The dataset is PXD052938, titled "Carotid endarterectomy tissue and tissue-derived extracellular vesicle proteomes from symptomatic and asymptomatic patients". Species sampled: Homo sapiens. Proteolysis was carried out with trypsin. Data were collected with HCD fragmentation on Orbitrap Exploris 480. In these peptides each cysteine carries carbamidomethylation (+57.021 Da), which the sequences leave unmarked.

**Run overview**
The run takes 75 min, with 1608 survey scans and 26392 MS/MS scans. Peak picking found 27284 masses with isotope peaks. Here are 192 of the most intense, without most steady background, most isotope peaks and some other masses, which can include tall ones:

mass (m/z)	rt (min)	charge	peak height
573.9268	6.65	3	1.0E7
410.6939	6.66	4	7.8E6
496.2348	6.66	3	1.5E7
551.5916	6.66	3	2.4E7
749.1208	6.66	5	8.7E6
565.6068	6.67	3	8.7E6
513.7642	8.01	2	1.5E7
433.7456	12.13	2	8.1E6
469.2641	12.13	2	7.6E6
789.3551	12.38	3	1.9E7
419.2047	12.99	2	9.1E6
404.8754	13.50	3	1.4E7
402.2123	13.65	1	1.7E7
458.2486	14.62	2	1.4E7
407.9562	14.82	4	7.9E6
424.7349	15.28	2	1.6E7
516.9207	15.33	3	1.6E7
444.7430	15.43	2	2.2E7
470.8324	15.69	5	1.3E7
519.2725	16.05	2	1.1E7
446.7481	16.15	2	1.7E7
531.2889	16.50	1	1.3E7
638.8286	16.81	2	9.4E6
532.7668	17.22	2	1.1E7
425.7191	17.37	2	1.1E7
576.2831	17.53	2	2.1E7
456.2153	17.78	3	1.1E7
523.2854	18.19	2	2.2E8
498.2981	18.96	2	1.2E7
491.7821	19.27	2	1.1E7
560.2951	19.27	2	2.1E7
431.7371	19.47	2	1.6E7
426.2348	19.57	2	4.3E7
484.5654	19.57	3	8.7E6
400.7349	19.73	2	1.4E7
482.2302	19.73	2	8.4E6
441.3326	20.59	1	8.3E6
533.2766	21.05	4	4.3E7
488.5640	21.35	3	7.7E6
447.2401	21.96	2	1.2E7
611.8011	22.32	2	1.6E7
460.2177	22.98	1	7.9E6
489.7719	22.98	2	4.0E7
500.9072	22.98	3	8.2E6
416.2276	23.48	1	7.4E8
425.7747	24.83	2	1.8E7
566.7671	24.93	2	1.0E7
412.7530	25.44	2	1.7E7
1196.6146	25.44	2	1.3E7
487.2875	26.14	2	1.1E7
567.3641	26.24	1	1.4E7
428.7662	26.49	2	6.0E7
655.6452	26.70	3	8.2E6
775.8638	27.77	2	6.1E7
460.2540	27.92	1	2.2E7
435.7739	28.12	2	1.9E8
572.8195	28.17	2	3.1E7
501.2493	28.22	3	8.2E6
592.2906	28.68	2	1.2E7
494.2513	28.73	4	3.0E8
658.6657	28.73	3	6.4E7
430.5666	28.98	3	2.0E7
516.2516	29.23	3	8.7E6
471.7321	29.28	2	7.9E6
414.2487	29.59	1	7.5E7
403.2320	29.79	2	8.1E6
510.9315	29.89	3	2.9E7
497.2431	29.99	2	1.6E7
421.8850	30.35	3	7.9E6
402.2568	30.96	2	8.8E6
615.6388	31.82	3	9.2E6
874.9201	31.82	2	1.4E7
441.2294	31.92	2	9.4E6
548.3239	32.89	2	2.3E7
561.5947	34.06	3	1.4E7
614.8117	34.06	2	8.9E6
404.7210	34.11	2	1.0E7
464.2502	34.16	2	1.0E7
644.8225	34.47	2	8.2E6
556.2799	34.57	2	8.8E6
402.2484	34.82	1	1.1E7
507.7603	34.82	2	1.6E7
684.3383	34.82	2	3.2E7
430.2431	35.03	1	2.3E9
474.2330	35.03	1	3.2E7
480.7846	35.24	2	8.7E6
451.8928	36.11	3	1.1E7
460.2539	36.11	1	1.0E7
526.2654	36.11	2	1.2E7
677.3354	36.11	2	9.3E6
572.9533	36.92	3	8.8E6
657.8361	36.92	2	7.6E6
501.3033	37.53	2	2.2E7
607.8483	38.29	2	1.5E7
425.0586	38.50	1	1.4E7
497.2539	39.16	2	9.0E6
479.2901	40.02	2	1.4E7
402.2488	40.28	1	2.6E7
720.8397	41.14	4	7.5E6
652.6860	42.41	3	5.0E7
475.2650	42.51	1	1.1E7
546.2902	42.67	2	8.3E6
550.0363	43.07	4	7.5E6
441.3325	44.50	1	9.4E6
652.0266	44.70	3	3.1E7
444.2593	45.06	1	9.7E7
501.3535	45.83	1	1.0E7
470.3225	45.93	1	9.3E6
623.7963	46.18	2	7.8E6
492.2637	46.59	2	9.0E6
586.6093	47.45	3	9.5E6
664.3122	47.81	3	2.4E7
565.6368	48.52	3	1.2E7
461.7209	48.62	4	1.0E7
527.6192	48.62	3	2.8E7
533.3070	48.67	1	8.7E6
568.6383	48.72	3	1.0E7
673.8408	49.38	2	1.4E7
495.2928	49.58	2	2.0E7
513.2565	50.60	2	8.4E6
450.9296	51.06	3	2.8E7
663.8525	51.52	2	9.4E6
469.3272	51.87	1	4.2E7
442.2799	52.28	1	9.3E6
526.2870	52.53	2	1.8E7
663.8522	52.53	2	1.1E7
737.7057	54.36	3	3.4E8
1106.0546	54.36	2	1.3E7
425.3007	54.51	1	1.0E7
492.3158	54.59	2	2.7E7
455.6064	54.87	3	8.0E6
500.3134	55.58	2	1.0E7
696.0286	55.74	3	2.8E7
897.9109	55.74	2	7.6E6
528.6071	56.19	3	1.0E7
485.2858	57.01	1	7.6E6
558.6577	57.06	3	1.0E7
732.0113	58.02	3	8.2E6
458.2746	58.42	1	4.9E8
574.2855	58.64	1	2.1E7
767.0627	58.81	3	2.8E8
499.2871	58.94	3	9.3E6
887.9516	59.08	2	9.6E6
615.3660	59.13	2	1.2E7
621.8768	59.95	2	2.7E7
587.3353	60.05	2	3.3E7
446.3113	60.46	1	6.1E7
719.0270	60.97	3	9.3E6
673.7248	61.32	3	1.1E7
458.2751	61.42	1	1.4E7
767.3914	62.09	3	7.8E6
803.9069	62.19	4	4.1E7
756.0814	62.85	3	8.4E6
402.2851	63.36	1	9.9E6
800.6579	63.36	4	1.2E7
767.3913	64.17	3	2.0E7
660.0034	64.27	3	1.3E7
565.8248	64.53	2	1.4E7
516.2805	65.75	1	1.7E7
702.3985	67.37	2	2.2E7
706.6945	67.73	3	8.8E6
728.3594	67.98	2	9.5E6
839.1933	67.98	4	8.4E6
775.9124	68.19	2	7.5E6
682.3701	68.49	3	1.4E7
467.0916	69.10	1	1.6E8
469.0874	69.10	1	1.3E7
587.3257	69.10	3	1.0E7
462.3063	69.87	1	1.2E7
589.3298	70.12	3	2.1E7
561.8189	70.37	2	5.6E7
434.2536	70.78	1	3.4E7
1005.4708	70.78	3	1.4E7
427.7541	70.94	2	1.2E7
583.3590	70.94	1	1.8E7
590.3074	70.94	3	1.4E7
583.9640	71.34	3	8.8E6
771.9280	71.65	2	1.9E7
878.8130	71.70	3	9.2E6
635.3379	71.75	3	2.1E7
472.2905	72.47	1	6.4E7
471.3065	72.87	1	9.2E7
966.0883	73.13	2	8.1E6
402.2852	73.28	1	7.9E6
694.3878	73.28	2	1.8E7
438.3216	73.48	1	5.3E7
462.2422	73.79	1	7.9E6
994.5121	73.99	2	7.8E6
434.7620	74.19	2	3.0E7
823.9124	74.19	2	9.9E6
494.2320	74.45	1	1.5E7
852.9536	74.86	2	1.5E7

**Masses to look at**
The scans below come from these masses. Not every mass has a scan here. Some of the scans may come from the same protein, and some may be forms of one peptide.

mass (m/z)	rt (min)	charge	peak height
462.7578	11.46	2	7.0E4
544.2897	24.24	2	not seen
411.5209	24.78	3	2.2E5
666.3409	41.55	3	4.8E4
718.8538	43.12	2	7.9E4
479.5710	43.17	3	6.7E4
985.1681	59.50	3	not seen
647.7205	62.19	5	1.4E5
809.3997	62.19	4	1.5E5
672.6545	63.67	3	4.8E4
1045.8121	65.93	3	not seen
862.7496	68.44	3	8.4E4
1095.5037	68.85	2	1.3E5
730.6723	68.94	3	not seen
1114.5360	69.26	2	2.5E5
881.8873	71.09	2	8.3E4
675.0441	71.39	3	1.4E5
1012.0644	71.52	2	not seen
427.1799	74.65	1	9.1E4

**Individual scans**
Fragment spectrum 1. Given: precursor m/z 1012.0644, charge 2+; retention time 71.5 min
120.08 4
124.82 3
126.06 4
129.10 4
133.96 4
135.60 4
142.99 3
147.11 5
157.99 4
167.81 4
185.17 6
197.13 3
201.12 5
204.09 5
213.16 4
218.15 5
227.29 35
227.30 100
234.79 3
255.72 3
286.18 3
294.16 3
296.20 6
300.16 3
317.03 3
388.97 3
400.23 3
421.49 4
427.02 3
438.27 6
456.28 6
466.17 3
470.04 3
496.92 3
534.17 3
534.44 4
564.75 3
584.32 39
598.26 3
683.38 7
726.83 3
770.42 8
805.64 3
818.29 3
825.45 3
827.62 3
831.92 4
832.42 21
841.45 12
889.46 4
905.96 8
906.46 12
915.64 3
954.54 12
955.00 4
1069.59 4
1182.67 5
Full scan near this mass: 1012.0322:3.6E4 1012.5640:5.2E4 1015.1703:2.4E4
First choice: ITVAALDASNLLASVPSPQR
ID confidence: 90%
Protein: Chondroitin sulfate proteoglycan 4 (CSPG4, Q6UVK1)
Matched peaks:
400.23: y3 +PQR
584.32: y5 +PS
683.38: y6 +V
770.42: y7 +S
841.45: y8 +A
954.54: y9 +L
456.28: b5
1069.59: b11
1182.67: b12 +L
197.13: b2-18
296.20: b3-18
438.27: b5-18
300.16: int(ALD)

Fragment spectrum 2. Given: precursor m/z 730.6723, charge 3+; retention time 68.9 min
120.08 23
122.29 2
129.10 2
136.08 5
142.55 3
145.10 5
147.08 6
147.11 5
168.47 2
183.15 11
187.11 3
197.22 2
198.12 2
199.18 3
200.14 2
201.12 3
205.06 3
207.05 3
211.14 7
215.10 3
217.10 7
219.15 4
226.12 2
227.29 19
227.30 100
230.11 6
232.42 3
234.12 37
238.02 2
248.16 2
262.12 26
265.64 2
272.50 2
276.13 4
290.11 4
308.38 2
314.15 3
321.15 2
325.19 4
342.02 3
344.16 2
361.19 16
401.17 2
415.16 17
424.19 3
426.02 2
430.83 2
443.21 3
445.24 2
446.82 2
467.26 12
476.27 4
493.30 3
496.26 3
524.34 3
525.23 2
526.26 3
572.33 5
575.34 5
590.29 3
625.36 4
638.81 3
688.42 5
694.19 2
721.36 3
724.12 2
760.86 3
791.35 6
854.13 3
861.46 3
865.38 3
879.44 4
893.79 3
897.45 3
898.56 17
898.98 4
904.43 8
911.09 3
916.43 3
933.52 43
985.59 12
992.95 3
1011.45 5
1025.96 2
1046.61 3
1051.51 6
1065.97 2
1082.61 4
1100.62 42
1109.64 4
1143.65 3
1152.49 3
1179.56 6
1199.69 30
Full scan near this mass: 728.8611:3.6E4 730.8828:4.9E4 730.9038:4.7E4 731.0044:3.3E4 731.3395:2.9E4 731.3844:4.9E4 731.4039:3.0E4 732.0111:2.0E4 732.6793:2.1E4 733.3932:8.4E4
First choice: FRCPETLFQPSFIGM[+15.9949]ESAG
ID confidence: 75%
Protein: Actin, aortic smooth muscle (ACTA2, P62736) (or a close relative), if the peptide is right
Matched peaks:
147.08: y2 +AG
1011.45: y10
791.35: b6
904.43: b7 +L
1051.51: b8 +F
526.26: b8(2+)
1179.56: b9 +Q
590.29: b9(2+)
638.81: b10(2+) +P
120.08: imm(F)

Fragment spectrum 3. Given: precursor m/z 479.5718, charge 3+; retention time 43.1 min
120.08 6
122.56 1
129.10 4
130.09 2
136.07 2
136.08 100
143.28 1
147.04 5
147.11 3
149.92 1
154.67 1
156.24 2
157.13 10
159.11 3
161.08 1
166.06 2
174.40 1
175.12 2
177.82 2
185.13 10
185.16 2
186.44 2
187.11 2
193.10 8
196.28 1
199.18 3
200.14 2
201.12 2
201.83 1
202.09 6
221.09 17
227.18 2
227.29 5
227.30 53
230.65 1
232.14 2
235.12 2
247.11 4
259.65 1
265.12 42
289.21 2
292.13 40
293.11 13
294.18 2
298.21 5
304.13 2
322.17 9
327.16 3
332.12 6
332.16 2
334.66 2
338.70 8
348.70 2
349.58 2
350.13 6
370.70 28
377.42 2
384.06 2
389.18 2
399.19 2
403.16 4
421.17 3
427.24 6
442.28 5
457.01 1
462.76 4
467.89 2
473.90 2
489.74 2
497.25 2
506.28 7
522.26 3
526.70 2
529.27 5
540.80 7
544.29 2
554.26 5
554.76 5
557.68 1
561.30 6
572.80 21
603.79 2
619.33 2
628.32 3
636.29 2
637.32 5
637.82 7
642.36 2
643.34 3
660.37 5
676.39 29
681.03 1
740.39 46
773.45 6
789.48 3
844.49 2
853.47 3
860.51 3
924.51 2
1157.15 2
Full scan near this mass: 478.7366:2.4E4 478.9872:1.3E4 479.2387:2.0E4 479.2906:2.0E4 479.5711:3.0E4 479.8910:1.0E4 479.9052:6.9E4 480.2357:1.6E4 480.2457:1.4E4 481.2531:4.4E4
First choice: YEGYALPHAIM[+15.9949]R
ID confidence: 99%
Protein: Actin, aortic smooth muscle (ACTA2, P62736) (or a close relative)
Matched peaks:
175.12: y1 +R
506.28: y4 +AIM[+15.9949]
643.34: y5 +H
322.17: y5(2+)
740.39: y6 +P
370.70: y6(2+)
853.47: y7 +L
427.24: y7(2+)
924.51: y8 +A
462.76: y8(2+)
544.29: y9(2+) +Y
572.80: y10(2+) +G
637.32: y11(2+) +E
293.11: b2 +YE
350.13: b3 +G
442.28: y4-64
676.39: y6-64
338.70: y6-64(2+)
789.48: y7-64
860.51: y8-64
540.80: y10-64(2+)
628.32: y11-18(2+)
332.12: b3-18
265.12: a2
157.13: int(AL-28)
185.13: int(AL)
193.10: int(GY-28)
221.09: int(GY)
235.12: int(PH)
292.13: int(GYA)
421.17: int(EGYA)
136.08: imm(Y)
637.82: y11(2+) iso1

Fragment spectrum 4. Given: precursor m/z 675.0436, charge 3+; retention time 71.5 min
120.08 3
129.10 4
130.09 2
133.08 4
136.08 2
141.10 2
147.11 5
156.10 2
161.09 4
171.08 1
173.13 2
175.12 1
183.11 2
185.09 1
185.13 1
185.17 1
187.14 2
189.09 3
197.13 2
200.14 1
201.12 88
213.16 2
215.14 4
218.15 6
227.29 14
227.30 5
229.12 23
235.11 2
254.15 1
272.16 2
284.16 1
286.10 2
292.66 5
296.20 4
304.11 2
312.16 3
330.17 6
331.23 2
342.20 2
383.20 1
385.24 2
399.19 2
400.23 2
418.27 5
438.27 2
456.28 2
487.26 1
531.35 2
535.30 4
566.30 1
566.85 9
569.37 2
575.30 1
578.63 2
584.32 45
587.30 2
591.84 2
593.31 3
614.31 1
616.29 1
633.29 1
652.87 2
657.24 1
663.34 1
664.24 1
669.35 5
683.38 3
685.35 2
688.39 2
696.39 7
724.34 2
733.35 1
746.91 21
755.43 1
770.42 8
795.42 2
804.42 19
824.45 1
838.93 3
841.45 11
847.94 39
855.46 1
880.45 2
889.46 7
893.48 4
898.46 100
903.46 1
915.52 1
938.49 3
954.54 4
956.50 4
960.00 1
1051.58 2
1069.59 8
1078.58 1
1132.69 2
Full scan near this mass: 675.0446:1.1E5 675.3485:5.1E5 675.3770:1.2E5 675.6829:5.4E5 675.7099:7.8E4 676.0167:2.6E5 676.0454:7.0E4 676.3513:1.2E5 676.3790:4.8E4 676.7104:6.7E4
Same neutral mass as scan 1, in a different charge state and at about the same time. Recurring here: that scan's b5, b11, y3, y5, y6, y7, y8 and y9.
First choice: ITVAALDASNLLASVPSPQR
ID confidence: 99%
Protein: Chondroitin sulfate proteoglycan 4 (CSPG4, Q6UVK1)
Matched peaks:
175.12: y1 +R
400.23: y3 +PQ
487.26: y4 +S
584.32: y5 +P
292.66: y5(2+)
683.38: y6 +V
770.42: y7 +S
841.45: y8 +A
954.54: y9 +L
855.46: y17(2+)
215.14: b2 +IT
385.24: b4 +VA
456.28: b5 +A
569.37: b6 +L
755.43: b8 +DA
956.50: b10 +SN
1069.59: b11 +L
383.20: y3-17
566.30: y5-18
197.13: b2-18
296.20: b3-18
438.27: b5-18
824.45: b9-18
938.49: b10-18
1051.58: b11-18
187.14: a2
254.15: int(TVA-18)
272.16: int(TVA)
284.16: int(SVP)

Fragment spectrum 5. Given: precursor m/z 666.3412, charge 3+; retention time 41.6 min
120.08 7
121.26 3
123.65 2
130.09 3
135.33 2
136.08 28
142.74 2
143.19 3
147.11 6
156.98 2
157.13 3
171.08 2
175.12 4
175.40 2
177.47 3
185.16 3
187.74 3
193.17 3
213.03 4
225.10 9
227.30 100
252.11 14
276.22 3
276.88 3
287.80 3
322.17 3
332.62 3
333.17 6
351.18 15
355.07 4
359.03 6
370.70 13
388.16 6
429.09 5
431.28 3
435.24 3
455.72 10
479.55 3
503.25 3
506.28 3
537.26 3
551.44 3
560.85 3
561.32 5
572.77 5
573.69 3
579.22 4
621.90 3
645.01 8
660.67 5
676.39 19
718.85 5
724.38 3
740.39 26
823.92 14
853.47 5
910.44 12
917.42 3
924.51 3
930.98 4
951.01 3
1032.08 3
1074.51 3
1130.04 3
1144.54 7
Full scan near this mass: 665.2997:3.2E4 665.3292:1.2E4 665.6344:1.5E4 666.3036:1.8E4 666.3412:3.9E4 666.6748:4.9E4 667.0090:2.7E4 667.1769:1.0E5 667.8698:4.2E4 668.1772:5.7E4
Against scan 3, this peptide measures about 560.31 Da heavier. Recurring here: that scan's y1, y4, y5(2+), y6, y6(2+), y7 and y8. Moved by the same mass: scan 3's b3 to 910.44 (b8 here).
First choice: HNVPIYEGYALPHAIM[+15.9949]R
ID confidence: 99%
Protein: Actin, aortic smooth muscle (ACTA2, P62736) (or a close relative)
Matched peaks:
175.12: y1 +R
435.24: y3 +IM[+15.9949]
506.28: y4 +A
322.17: y5(2+) +H
740.39: y6 +P
370.70: y6(2+)
853.47: y7 +L
924.51: y8 +A
718.85: y12(2+)
823.92: y14(2+) +PI
252.11: b2 +HN
351.18: b3 +V
561.32: b5 +PI
724.38: b6 +Y
910.44: b8 +EG
455.72: b8(2+)
537.26: b9(2+) +Y
1144.54: b10 +A
572.77: b10(2+)
676.39: y6-64
333.17: b3-18
645.01: precursor-64(3+)
660.67: precursor-17(3+)
503.25: int(PIYE)
136.08: imm(Y)

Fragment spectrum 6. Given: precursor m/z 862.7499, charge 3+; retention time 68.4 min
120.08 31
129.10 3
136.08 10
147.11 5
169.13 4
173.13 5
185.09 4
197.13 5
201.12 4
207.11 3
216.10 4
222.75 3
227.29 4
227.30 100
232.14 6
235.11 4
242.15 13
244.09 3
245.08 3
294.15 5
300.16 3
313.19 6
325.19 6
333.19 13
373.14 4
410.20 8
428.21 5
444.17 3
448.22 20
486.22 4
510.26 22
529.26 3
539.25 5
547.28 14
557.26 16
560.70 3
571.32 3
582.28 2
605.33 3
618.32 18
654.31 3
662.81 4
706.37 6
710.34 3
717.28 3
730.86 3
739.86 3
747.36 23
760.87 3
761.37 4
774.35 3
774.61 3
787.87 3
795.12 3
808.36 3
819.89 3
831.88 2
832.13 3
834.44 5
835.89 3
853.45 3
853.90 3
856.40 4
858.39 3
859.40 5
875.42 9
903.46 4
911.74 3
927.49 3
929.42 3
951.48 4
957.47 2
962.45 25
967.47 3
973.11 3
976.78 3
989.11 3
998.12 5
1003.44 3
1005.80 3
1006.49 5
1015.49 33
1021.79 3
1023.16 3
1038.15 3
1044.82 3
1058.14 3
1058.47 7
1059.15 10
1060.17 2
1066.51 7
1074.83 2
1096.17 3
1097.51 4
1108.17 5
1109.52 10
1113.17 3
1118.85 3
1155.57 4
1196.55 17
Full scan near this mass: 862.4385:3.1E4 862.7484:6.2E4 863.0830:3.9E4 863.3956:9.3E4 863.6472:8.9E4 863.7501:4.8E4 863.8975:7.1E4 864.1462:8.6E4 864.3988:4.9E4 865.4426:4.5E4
First choice: GALADEPPSLDPVQSFSQEAVDTGR
ID confidence: 99%
Protein: Chondroitin sulfate proteoglycan 4 (CSPG4, Q6UVK1)
Matched peaks:
232.14: y2 +GR
333.19: y3 +T
448.22: y4 +D
547.28: y5 +V
618.32: y6 +A
747.36: y7 +E
875.42: y8 +Q
962.45: y9 +S
1109.52: y10 +F
1196.55: y11 +S
662.81: y12(2+) +Q
760.87: y14(2+) +PV
1015.49: y19(2+)
242.15: b3 +GAL
313.19: b4 +A
428.21: b5 +D
557.26: b6 +E
654.31: b7 +P
951.48: b10 +PSL
1066.51: b11 +D
216.10: y4-17(2+)
858.39: y8-17
1006.49: y19-18(2+)
410.20: b5-18
539.25: b6-18
529.26: a6
169.13: int(PV-28)
173.13: int(SL-28)
185.09: int(PS)
197.13: int(PV)
201.12: int(SL)
207.11: int(SF-28)
235.11: int(SF)
245.08: int(DE)
300.16: int(LAD)
325.19: int(PVQ)
510.26: int(PPSLD)
120.08: imm(F)
761.37: y14(2+) iso1

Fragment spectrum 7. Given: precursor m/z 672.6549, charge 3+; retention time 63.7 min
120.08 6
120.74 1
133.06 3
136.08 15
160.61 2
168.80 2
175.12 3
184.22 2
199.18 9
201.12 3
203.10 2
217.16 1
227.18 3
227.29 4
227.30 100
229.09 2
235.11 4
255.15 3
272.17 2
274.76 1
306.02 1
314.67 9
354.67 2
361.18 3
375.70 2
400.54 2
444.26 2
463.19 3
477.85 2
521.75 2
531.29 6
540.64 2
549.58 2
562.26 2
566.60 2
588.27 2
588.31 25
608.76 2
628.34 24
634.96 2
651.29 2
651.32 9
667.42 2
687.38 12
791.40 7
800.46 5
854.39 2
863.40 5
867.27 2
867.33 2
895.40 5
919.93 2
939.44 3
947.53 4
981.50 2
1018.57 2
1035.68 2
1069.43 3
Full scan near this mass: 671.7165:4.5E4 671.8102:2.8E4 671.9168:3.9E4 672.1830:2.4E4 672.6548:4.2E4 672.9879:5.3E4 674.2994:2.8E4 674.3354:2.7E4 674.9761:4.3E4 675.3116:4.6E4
First choice: YANNVLSGGTTM[+15.9949]YPGIADR
ID confidence: 90%
Protein: Actin, aortic smooth muscle (ACTA2, P62736) (or a close relative)
Matched peaks:
175.12: y1 +R
361.18: y3 +AD
531.29: y5 +GI
628.34: y6 +P
314.67: y6(2+)
791.40: y7 +Y
235.11: b2 +YA
463.19: b4 +NN
562.26: b5 +V
651.32: precursor-64(3+)
136.08: imm(Y)

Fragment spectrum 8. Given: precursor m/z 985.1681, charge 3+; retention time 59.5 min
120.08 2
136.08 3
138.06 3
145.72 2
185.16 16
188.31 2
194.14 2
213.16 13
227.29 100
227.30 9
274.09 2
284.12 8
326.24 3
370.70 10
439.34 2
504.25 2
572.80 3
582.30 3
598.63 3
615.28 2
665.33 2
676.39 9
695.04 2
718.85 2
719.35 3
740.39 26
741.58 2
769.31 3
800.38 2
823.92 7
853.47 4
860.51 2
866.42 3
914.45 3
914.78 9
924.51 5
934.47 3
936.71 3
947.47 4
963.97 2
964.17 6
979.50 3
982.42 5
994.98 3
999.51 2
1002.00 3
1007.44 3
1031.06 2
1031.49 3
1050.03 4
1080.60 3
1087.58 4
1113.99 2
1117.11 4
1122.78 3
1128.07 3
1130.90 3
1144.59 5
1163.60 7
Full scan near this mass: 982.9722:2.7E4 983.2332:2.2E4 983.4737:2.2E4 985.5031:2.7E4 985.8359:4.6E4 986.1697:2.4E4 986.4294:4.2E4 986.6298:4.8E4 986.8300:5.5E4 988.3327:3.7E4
Against scan 5, this peptide measures about 956.48 Da heavier. The peaks in common include that scan's y6, y6(2+), y7, y8, y12(2+) and y14(2+).
First choice: IVLDSGDGVTHNVPIYEGYALPHAIM[+15.9949]R
ID confidence: 70%
Could also be: IVLDSGDGVTHNVPIYEGYALP[+15.9949]HAIMR, probability 15%
Protein: Actin, aortic smooth muscle (ACTA2, P62736) (or a close relative)
Matched peaks under the best match:
740.39: y6
370.70: y6(2+)
853.47: y7 +L
924.51: y8 +A
1087.58: y9 +Y
1144.59: y10 +G
572.80: y10(2+)
718.85: y12(2+) +YE
823.92: y14(2+) +PI
914.45: y25(3+)
947.47: y26(3+) +V
213.16: b2 +IV
326.24: b3 +L
676.39: y6-64
860.51: y8-64
1080.60: y10-64
185.16: a2
979.50: precursor-17(3+)
136.08: imm(Y)
719.35: y12(2+) iso1

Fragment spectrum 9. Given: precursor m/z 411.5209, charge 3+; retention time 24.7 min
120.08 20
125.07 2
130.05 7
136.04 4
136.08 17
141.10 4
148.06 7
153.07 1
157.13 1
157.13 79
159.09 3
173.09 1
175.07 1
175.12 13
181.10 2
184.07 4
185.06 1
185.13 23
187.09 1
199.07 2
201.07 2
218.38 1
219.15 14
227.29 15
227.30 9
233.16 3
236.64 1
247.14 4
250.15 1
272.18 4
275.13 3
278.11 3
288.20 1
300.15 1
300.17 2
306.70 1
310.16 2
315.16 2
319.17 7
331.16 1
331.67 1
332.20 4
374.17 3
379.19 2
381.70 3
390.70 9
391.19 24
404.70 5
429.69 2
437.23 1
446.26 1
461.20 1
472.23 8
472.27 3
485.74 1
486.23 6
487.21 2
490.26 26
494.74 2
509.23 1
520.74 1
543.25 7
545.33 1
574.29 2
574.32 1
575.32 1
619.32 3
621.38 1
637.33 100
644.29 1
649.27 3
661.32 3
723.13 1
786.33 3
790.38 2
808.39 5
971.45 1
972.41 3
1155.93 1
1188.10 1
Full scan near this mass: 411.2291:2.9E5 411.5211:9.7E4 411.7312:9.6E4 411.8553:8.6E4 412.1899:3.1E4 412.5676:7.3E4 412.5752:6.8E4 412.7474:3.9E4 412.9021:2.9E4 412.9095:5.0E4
First choice: IWHHSFYNE
ID confidence: 90%
Protein: Actin, aortic smooth muscle (ACTA2, P62736) (or a close relative)
Matched peaks:
148.06: y1 +E
300.17: b2 +IW
437.23: b3 +H
574.29: b4 +H
661.32: b5 +S
331.16: b5(2+)
808.39: b6 +F
404.70: b6(2+)
971.45: b7 +Y
486.23: b7(2+)
543.25: b8(2+) +N
130.05: y1-18
790.38: b6-18
272.18: a2
120.08: imm(F)
136.08: imm(Y)
159.09: imm(W)

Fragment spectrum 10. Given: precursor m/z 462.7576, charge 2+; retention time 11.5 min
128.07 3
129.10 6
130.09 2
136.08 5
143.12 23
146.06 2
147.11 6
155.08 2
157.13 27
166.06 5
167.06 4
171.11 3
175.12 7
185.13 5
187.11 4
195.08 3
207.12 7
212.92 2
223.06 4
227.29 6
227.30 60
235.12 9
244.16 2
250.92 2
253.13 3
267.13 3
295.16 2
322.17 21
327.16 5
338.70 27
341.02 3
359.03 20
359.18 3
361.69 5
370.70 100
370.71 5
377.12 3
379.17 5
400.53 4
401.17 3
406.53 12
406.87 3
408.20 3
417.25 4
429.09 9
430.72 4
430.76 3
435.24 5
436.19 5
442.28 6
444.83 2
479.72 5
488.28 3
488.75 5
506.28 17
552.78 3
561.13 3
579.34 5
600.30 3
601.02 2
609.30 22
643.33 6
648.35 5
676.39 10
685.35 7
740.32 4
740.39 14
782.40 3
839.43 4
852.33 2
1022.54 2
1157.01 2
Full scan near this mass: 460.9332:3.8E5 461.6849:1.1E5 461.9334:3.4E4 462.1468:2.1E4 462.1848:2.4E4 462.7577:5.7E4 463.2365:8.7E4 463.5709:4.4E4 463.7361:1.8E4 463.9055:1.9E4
Against scan 3, the neutral mass is about 512.19 Da lighter. Shared peaks include scan 3's y1, y4, y5, y5(2+), y6 and y6(2+).
First choice: ALPHAIM[+15.9949]R
ID confidence: 99%
Protein: Actin, aortic smooth muscle (ACTA2, P62736) (or a close relative)
Matched peaks:
175.12: y1 +R
435.24: y3 +IM[+15.9949]
506.28: y4 +A
643.33: y5 +H
322.17: y5(2+)
740.39: y6 +P
370.70: y6(2+)
185.13: b2 +AL
442.28: y4-64
579.34: y5-64
676.39: y6-64
338.70: y6-64(2+)
157.13: a2
430.76: precursor-64(2+)

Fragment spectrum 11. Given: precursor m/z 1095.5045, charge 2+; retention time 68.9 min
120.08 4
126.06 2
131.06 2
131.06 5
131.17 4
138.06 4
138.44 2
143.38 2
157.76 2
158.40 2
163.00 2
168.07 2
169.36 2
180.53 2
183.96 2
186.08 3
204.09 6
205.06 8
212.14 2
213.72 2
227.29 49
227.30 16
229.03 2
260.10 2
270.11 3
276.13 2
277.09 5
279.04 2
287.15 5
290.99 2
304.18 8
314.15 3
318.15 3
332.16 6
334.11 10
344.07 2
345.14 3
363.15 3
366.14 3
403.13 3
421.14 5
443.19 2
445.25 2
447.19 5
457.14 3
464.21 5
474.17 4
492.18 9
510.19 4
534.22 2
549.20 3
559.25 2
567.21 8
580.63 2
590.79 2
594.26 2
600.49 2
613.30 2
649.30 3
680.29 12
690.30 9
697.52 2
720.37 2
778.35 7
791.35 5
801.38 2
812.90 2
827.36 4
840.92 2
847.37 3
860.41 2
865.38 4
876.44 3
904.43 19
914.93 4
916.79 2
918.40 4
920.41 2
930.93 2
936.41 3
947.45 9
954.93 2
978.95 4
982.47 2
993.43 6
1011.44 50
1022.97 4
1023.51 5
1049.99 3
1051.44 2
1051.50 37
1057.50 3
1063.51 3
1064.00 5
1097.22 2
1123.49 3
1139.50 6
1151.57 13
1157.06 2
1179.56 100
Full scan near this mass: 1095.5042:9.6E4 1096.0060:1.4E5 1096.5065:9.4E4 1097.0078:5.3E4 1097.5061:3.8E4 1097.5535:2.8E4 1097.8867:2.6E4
First choice: FRCPETLFQPSFIGM[+15.9949]ESAG
ID confidence: 99%
Protein: Actin, aortic smooth muscle (ACTA2, P62736) (or a close relative)
Matched peaks:
363.15: y4
510.19: y5 +M[+15.9949]
567.21: y6 +G
680.29: y7 +I
827.36: y8 +F
1011.44: y10 +PS
1139.50: y11 +Q
304.18: b2 +FR
464.21: b3 +C
690.30: b5 +PE
791.35: b6 +T
904.43: b7 +L
1051.50: b8 +F
1179.56: b9 +Q
840.92: b14(2+)
978.95: b16(2+) +M[+15.9949]E
345.14: y4-18
492.18: y5-18
549.20: y6-18
947.45: y10-64
993.43: y10-18
287.15: b2-17
876.44: a7
1023.51: a8
1151.57: a9
1063.51: precursor-64(2+)
205.06: int(GM[+15.9949])
276.13: int(FQ)
277.09: int(M[+15.9949]E)
314.15: int(PSF-18)
318.15: int(IGM[+15.9949])
332.16: int(PSF)
334.11: int(GM[+15.9949]E)
421.14: int(GM[+15.9949]ES)
445.25: int(PSFI)
447.19: int(IGM[+15.9949]E)
649.30: int(PSFIGM[+15.9949])
120.08: imm(F)
1064.00: precursor-64(2+) iso1

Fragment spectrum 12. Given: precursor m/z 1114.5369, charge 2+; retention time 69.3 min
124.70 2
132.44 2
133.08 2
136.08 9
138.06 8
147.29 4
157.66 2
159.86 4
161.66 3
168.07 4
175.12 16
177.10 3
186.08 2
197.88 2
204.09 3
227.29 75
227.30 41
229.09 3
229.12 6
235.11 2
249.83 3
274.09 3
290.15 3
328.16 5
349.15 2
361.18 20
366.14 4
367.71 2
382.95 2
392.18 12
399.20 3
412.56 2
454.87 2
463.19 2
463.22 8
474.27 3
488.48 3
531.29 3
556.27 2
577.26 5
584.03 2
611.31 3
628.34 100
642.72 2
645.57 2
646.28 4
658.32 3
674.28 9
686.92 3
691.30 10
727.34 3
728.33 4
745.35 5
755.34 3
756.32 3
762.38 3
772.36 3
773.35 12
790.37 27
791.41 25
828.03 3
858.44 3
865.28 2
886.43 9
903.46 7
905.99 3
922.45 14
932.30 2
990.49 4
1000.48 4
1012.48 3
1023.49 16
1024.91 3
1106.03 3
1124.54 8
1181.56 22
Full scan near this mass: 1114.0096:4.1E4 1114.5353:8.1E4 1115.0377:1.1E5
Relative to scan 7, the neutral mass is about 212.12 Da heavier. Recurring here: that scan's y1, y3, y5, y6 and y7.
First choice: DLYANNVLSGGTTMYPGIADR
ID confidence: 99%
Protein: Actin, aortic smooth muscle (ACTA2, P62736) (or a close relative)
Matched peaks:
175.12: y1 +R
290.15: y2 +D
361.18: y3 +A
474.27: y4 +I
531.29: y5 +G
628.34: y6 +P
791.41: y7 +Y
922.45: y8 +M
1023.49: y9 +T
1124.54: y10 +T
1181.56: y11 +G
1000.48: y19(2+)
229.12: b2 +DL
392.18: b3 +Y
463.22: b4 +A
577.26: b5 +N
691.30: b6 +N
790.37: b7 +V
903.46: b8 +L
990.49: b9 +S
611.31: y6-17
674.28: b6-17
772.36: b7-18
773.35: b7-17
886.43: b8-17
762.38: a7
1106.03: precursor-17(2+)
229.09: int(NN)
235.11: int(YA)
328.16: int(NNV)
349.15: int(YAN)
399.20: int(ANNV)
463.19: int(YANN)
136.08: imm(Y)

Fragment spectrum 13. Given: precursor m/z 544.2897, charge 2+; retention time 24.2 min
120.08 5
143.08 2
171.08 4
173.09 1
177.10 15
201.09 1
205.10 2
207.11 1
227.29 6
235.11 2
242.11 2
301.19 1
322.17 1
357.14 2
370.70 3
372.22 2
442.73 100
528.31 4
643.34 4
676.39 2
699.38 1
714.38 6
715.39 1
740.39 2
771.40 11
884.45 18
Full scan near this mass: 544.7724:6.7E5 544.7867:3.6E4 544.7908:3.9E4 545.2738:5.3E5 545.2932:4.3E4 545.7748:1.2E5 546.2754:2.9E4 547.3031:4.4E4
Against scan 10, the neutral mass is about 163.06 Da heavier. Shared peaks include that scan's y5, y5(2+), y6 and y6(2+).
First choice: YALPHAIM[+15.9949]R
ID confidence: 55%
Protein: Actin, aortic smooth muscle (ACTA2, P62736) (or a close relative), if the peptide is right
Matched peaks:
643.34: y5
322.17: y5(2+)
740.39: y6 +P
370.70: y6(2+)
235.11: b2 +YA
676.39: y6-64
207.11: a2

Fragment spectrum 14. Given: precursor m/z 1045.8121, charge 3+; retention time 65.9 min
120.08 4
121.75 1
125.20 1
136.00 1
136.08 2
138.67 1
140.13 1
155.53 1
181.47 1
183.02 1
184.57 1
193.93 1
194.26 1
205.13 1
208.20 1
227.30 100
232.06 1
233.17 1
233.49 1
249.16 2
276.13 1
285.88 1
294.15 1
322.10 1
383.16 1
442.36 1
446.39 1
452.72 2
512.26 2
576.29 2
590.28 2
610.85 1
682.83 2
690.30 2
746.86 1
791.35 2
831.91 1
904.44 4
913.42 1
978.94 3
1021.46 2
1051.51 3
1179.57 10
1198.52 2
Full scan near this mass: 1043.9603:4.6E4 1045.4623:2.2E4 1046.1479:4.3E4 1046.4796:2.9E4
Compared with scan 11, the neutral mass is about 945.42 Da heavier. The peaks in common include scan 11's b5, b6, b7, b8 and b9.
First choice: FRCPETLFQPSFIGM[+15.9949]ESAGIHETTYNS
ID confidence: 75%
Could also be: FRCPETLFQP[+15.9949]SFIGMESAGIHETTYNS, probability 15%
Protein: Actin, aortic smooth muscle (ACTA2, P62736) (or a close relative)
Matched peaks under the best match:
383.16: y3 +YNS
1021.46: y9
690.30: b5
791.35: b6 +T
904.44: b7 +L
452.72: b7(2+)
1051.51: b8 +F
1179.57: b9 +Q
590.28: b9(2+)
746.86: b12-18(2+)
831.91: b14-18(2+)
120.08: imm(F)
136.08: imm(Y)

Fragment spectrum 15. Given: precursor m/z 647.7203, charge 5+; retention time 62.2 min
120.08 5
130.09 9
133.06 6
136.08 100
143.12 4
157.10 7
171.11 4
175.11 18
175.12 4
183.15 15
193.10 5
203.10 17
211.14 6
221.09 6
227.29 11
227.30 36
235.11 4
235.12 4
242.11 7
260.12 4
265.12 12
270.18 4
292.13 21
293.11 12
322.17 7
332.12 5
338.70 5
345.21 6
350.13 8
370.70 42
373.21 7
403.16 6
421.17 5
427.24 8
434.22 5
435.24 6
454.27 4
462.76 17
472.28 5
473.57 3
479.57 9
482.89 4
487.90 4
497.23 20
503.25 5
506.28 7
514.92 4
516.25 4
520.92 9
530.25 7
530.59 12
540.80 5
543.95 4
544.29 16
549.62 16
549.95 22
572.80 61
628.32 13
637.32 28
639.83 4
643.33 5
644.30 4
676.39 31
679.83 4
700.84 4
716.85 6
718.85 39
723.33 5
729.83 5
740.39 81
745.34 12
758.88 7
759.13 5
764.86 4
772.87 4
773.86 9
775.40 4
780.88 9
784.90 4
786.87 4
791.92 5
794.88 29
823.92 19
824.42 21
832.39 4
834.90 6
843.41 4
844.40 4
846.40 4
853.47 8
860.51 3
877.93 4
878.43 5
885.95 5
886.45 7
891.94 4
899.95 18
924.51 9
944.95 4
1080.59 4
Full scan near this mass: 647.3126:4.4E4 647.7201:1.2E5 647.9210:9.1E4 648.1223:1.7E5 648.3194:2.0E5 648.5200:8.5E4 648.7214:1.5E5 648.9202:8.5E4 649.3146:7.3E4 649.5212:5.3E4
Relative to scan 5, the neutral mass is about 1237.56 Da heavier. The peaks in common include scan 5's y4, y5(2+), y6, y6(2+), y7, y8, y12(2+) and y14(2+).
First choice: TTGIVLDSGDGVTHNVPIYEGYALPHAIM[+15.9949]R, carrying a sodium ion in place of a proton (+21.982 Da) at an undetermined site
ID confidence: 90%
Protein: Actin, aortic smooth muscle (ACTA2, P62736) (or a close relative)
Matched peaks:
175.12: y1 +R
435.24: y3 +IM[+15.9949]
506.28: y4 +A
643.33: y5 +H
322.17: y5(2+)
740.39: y6 +P
370.70: y6(2+)
853.47: y7 +L
427.24: y7(2+)
924.51: y8 +A
462.76: y8(2+)
544.29: y9(2+) +Y
572.80: y10(2+) +G
637.32: y11(2+) +E
718.85: y12(2+) +Y
479.57: y12(3+)
775.40: y13(2+) +I
823.92: y14(2+) +P
549.62: y14(3+)
203.10: b2 +TT
260.12: b3 +G
373.21: b4 +I
472.28: b5 +V
745.34: b15(2+)
794.88: b16(2+) +V
843.41: b17(2+) +P
899.95: b18(2+) +I
676.39: y6-64
338.70: y6-64(2+)
860.51: y8-64
1080.59: y10-64
540.80: y10-64(2+)
628.32: y11-18(2+)
791.92: y14-64(2+)
242.11: b3-18
454.27: b5-18
834.90: b17-17(2+)
175.11: a2
345.21: a4
143.12: int(GI-28)
157.10: int(GV)
171.11: int(GI)
183.15: int(PI-28)
193.10: int(GY-28)
211.14: int(PI)
221.09: int(GY)
235.11: int(YA)
235.12: int(PH)
265.12: int(YE-28)
270.18: int(GIV)
292.13: int(GYA)
293.11: int(YE)
332.12: int(YEG-18)
350.13: int(YEG)
421.17: int(EGYA)
503.25: int(PIYE)
723.33: int(PIYEGY)
136.08: imm(Y)
549.95: y14(3+) iso1
824.42: y14(2+) iso1

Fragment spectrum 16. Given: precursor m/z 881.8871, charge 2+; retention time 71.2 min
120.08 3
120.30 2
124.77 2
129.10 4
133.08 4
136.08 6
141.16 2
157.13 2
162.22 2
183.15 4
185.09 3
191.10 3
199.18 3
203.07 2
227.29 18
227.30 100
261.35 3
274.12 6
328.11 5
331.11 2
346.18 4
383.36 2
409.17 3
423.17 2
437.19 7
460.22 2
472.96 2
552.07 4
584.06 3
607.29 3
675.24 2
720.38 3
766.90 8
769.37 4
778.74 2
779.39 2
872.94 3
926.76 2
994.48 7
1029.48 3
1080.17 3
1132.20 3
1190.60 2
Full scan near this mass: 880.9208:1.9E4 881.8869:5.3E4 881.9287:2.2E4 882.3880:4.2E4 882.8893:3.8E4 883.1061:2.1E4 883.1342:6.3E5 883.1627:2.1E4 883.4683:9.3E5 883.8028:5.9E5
First choice: LCYVALDFENEM[+15.9949]ATA
ID confidence: 90%
Protein: Actin, aortic smooth muscle (ACTA2, P62736) (or a close relative)
Matched peaks:
191.10: y2 +TA
409.17: y4 +M[+15.9949]A
274.12: b2 +LC
437.19: b3 +Y
607.29: b5 +VA
720.38: b6 +L
120.08: imm(F)
136.08: imm(Y)

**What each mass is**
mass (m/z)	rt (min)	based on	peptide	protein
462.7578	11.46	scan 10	ALPHAIM[+15.9949]R	ACTA2 (or a close relative)
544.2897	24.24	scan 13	YALPHAIM[+15.9949]R (uncertain)	ACTA2 (or a close relative), if the peptide is right
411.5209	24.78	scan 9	IWHHSFYNE	ACTA2 (or a close relative)
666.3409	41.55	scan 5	HNVPIYEGYALPHAIM[+15.9949]R	ACTA2 (or a close relative)
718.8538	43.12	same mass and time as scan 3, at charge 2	YEGYALPHAIM[+15.9949]R	ACTA2 (or a close relative)
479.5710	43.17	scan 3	YEGYALPHAIM[+15.9949]R	ACTA2 (or a close relative)
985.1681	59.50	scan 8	IVLDSGDGVTHNVPIYEGYALPHAIM[+15.9949]R (site uncertain)	ACTA2 (or a close relative)
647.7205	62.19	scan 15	TTGIVLDSGDGVTHNVPIYEGYALPHAIM[+15.9949]R with a sodium ion in place of a proton (+21.982 Da); the site is not settled	ACTA2 (or a close relative)
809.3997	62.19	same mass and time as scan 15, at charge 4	TTGIVLDSGDGVTHNVPIYEGYALPHAIM[+15.9949]R with a sodium ion in place of a proton (+21.982 Da); the site is not settled	ACTA2 (or a close relative)
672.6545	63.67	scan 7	YANNVLSGGTTM[+15.9949]YPGIADR	ACTA2 (or a close relative)
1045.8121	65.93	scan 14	FRCPETLFQPSFIGM[+15.9949]ESAGIHETTYNS (site uncertain)	ACTA2 (or a close relative)
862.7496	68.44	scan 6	GALADEPPSLDPVQSFSQEAVDTGR	CSPG4
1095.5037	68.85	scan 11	FRCPETLFQPSFIGM[+15.9949]ESAG	ACTA2 (or a close relative)
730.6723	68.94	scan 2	FRCPETLFQPSFIGM[+15.9949]ESAG (uncertain)	ACTA2 (or a close relative), if the peptide is right
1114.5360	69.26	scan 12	DLYANNVLSGGTTMYPGIADR	ACTA2 (or a close relative)
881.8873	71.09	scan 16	LCYVALDFENEM[+15.9949]ATA	ACTA2 (or a close relative)
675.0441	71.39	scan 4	ITVAALDASNLLASVPSPQR	CSPG4
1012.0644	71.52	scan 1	ITVAALDASNLLASVPSPQR	CSPG4
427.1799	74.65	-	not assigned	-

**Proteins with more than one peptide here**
- Scans 1, 4 and 6: 2 peptides of Chondroitin sulfate proteoglycan 4 (CSPG4, Q6UVK1). These scans cover residues 1293-1317 and 1723-1742 of its 2322 residues.
- Scans 3, 5, 7, 8, 9, 10, 11, 12, 14, 15 and 16: 11 peptides of Actin, aortic smooth muscle (ACTA2, P62736). These scans cover residues 87-95, 150-179, 218-232, 257-283 and 294-314 of its 377 residues. Each could also come from a close relative. Scans 2 and 13 may belong here too.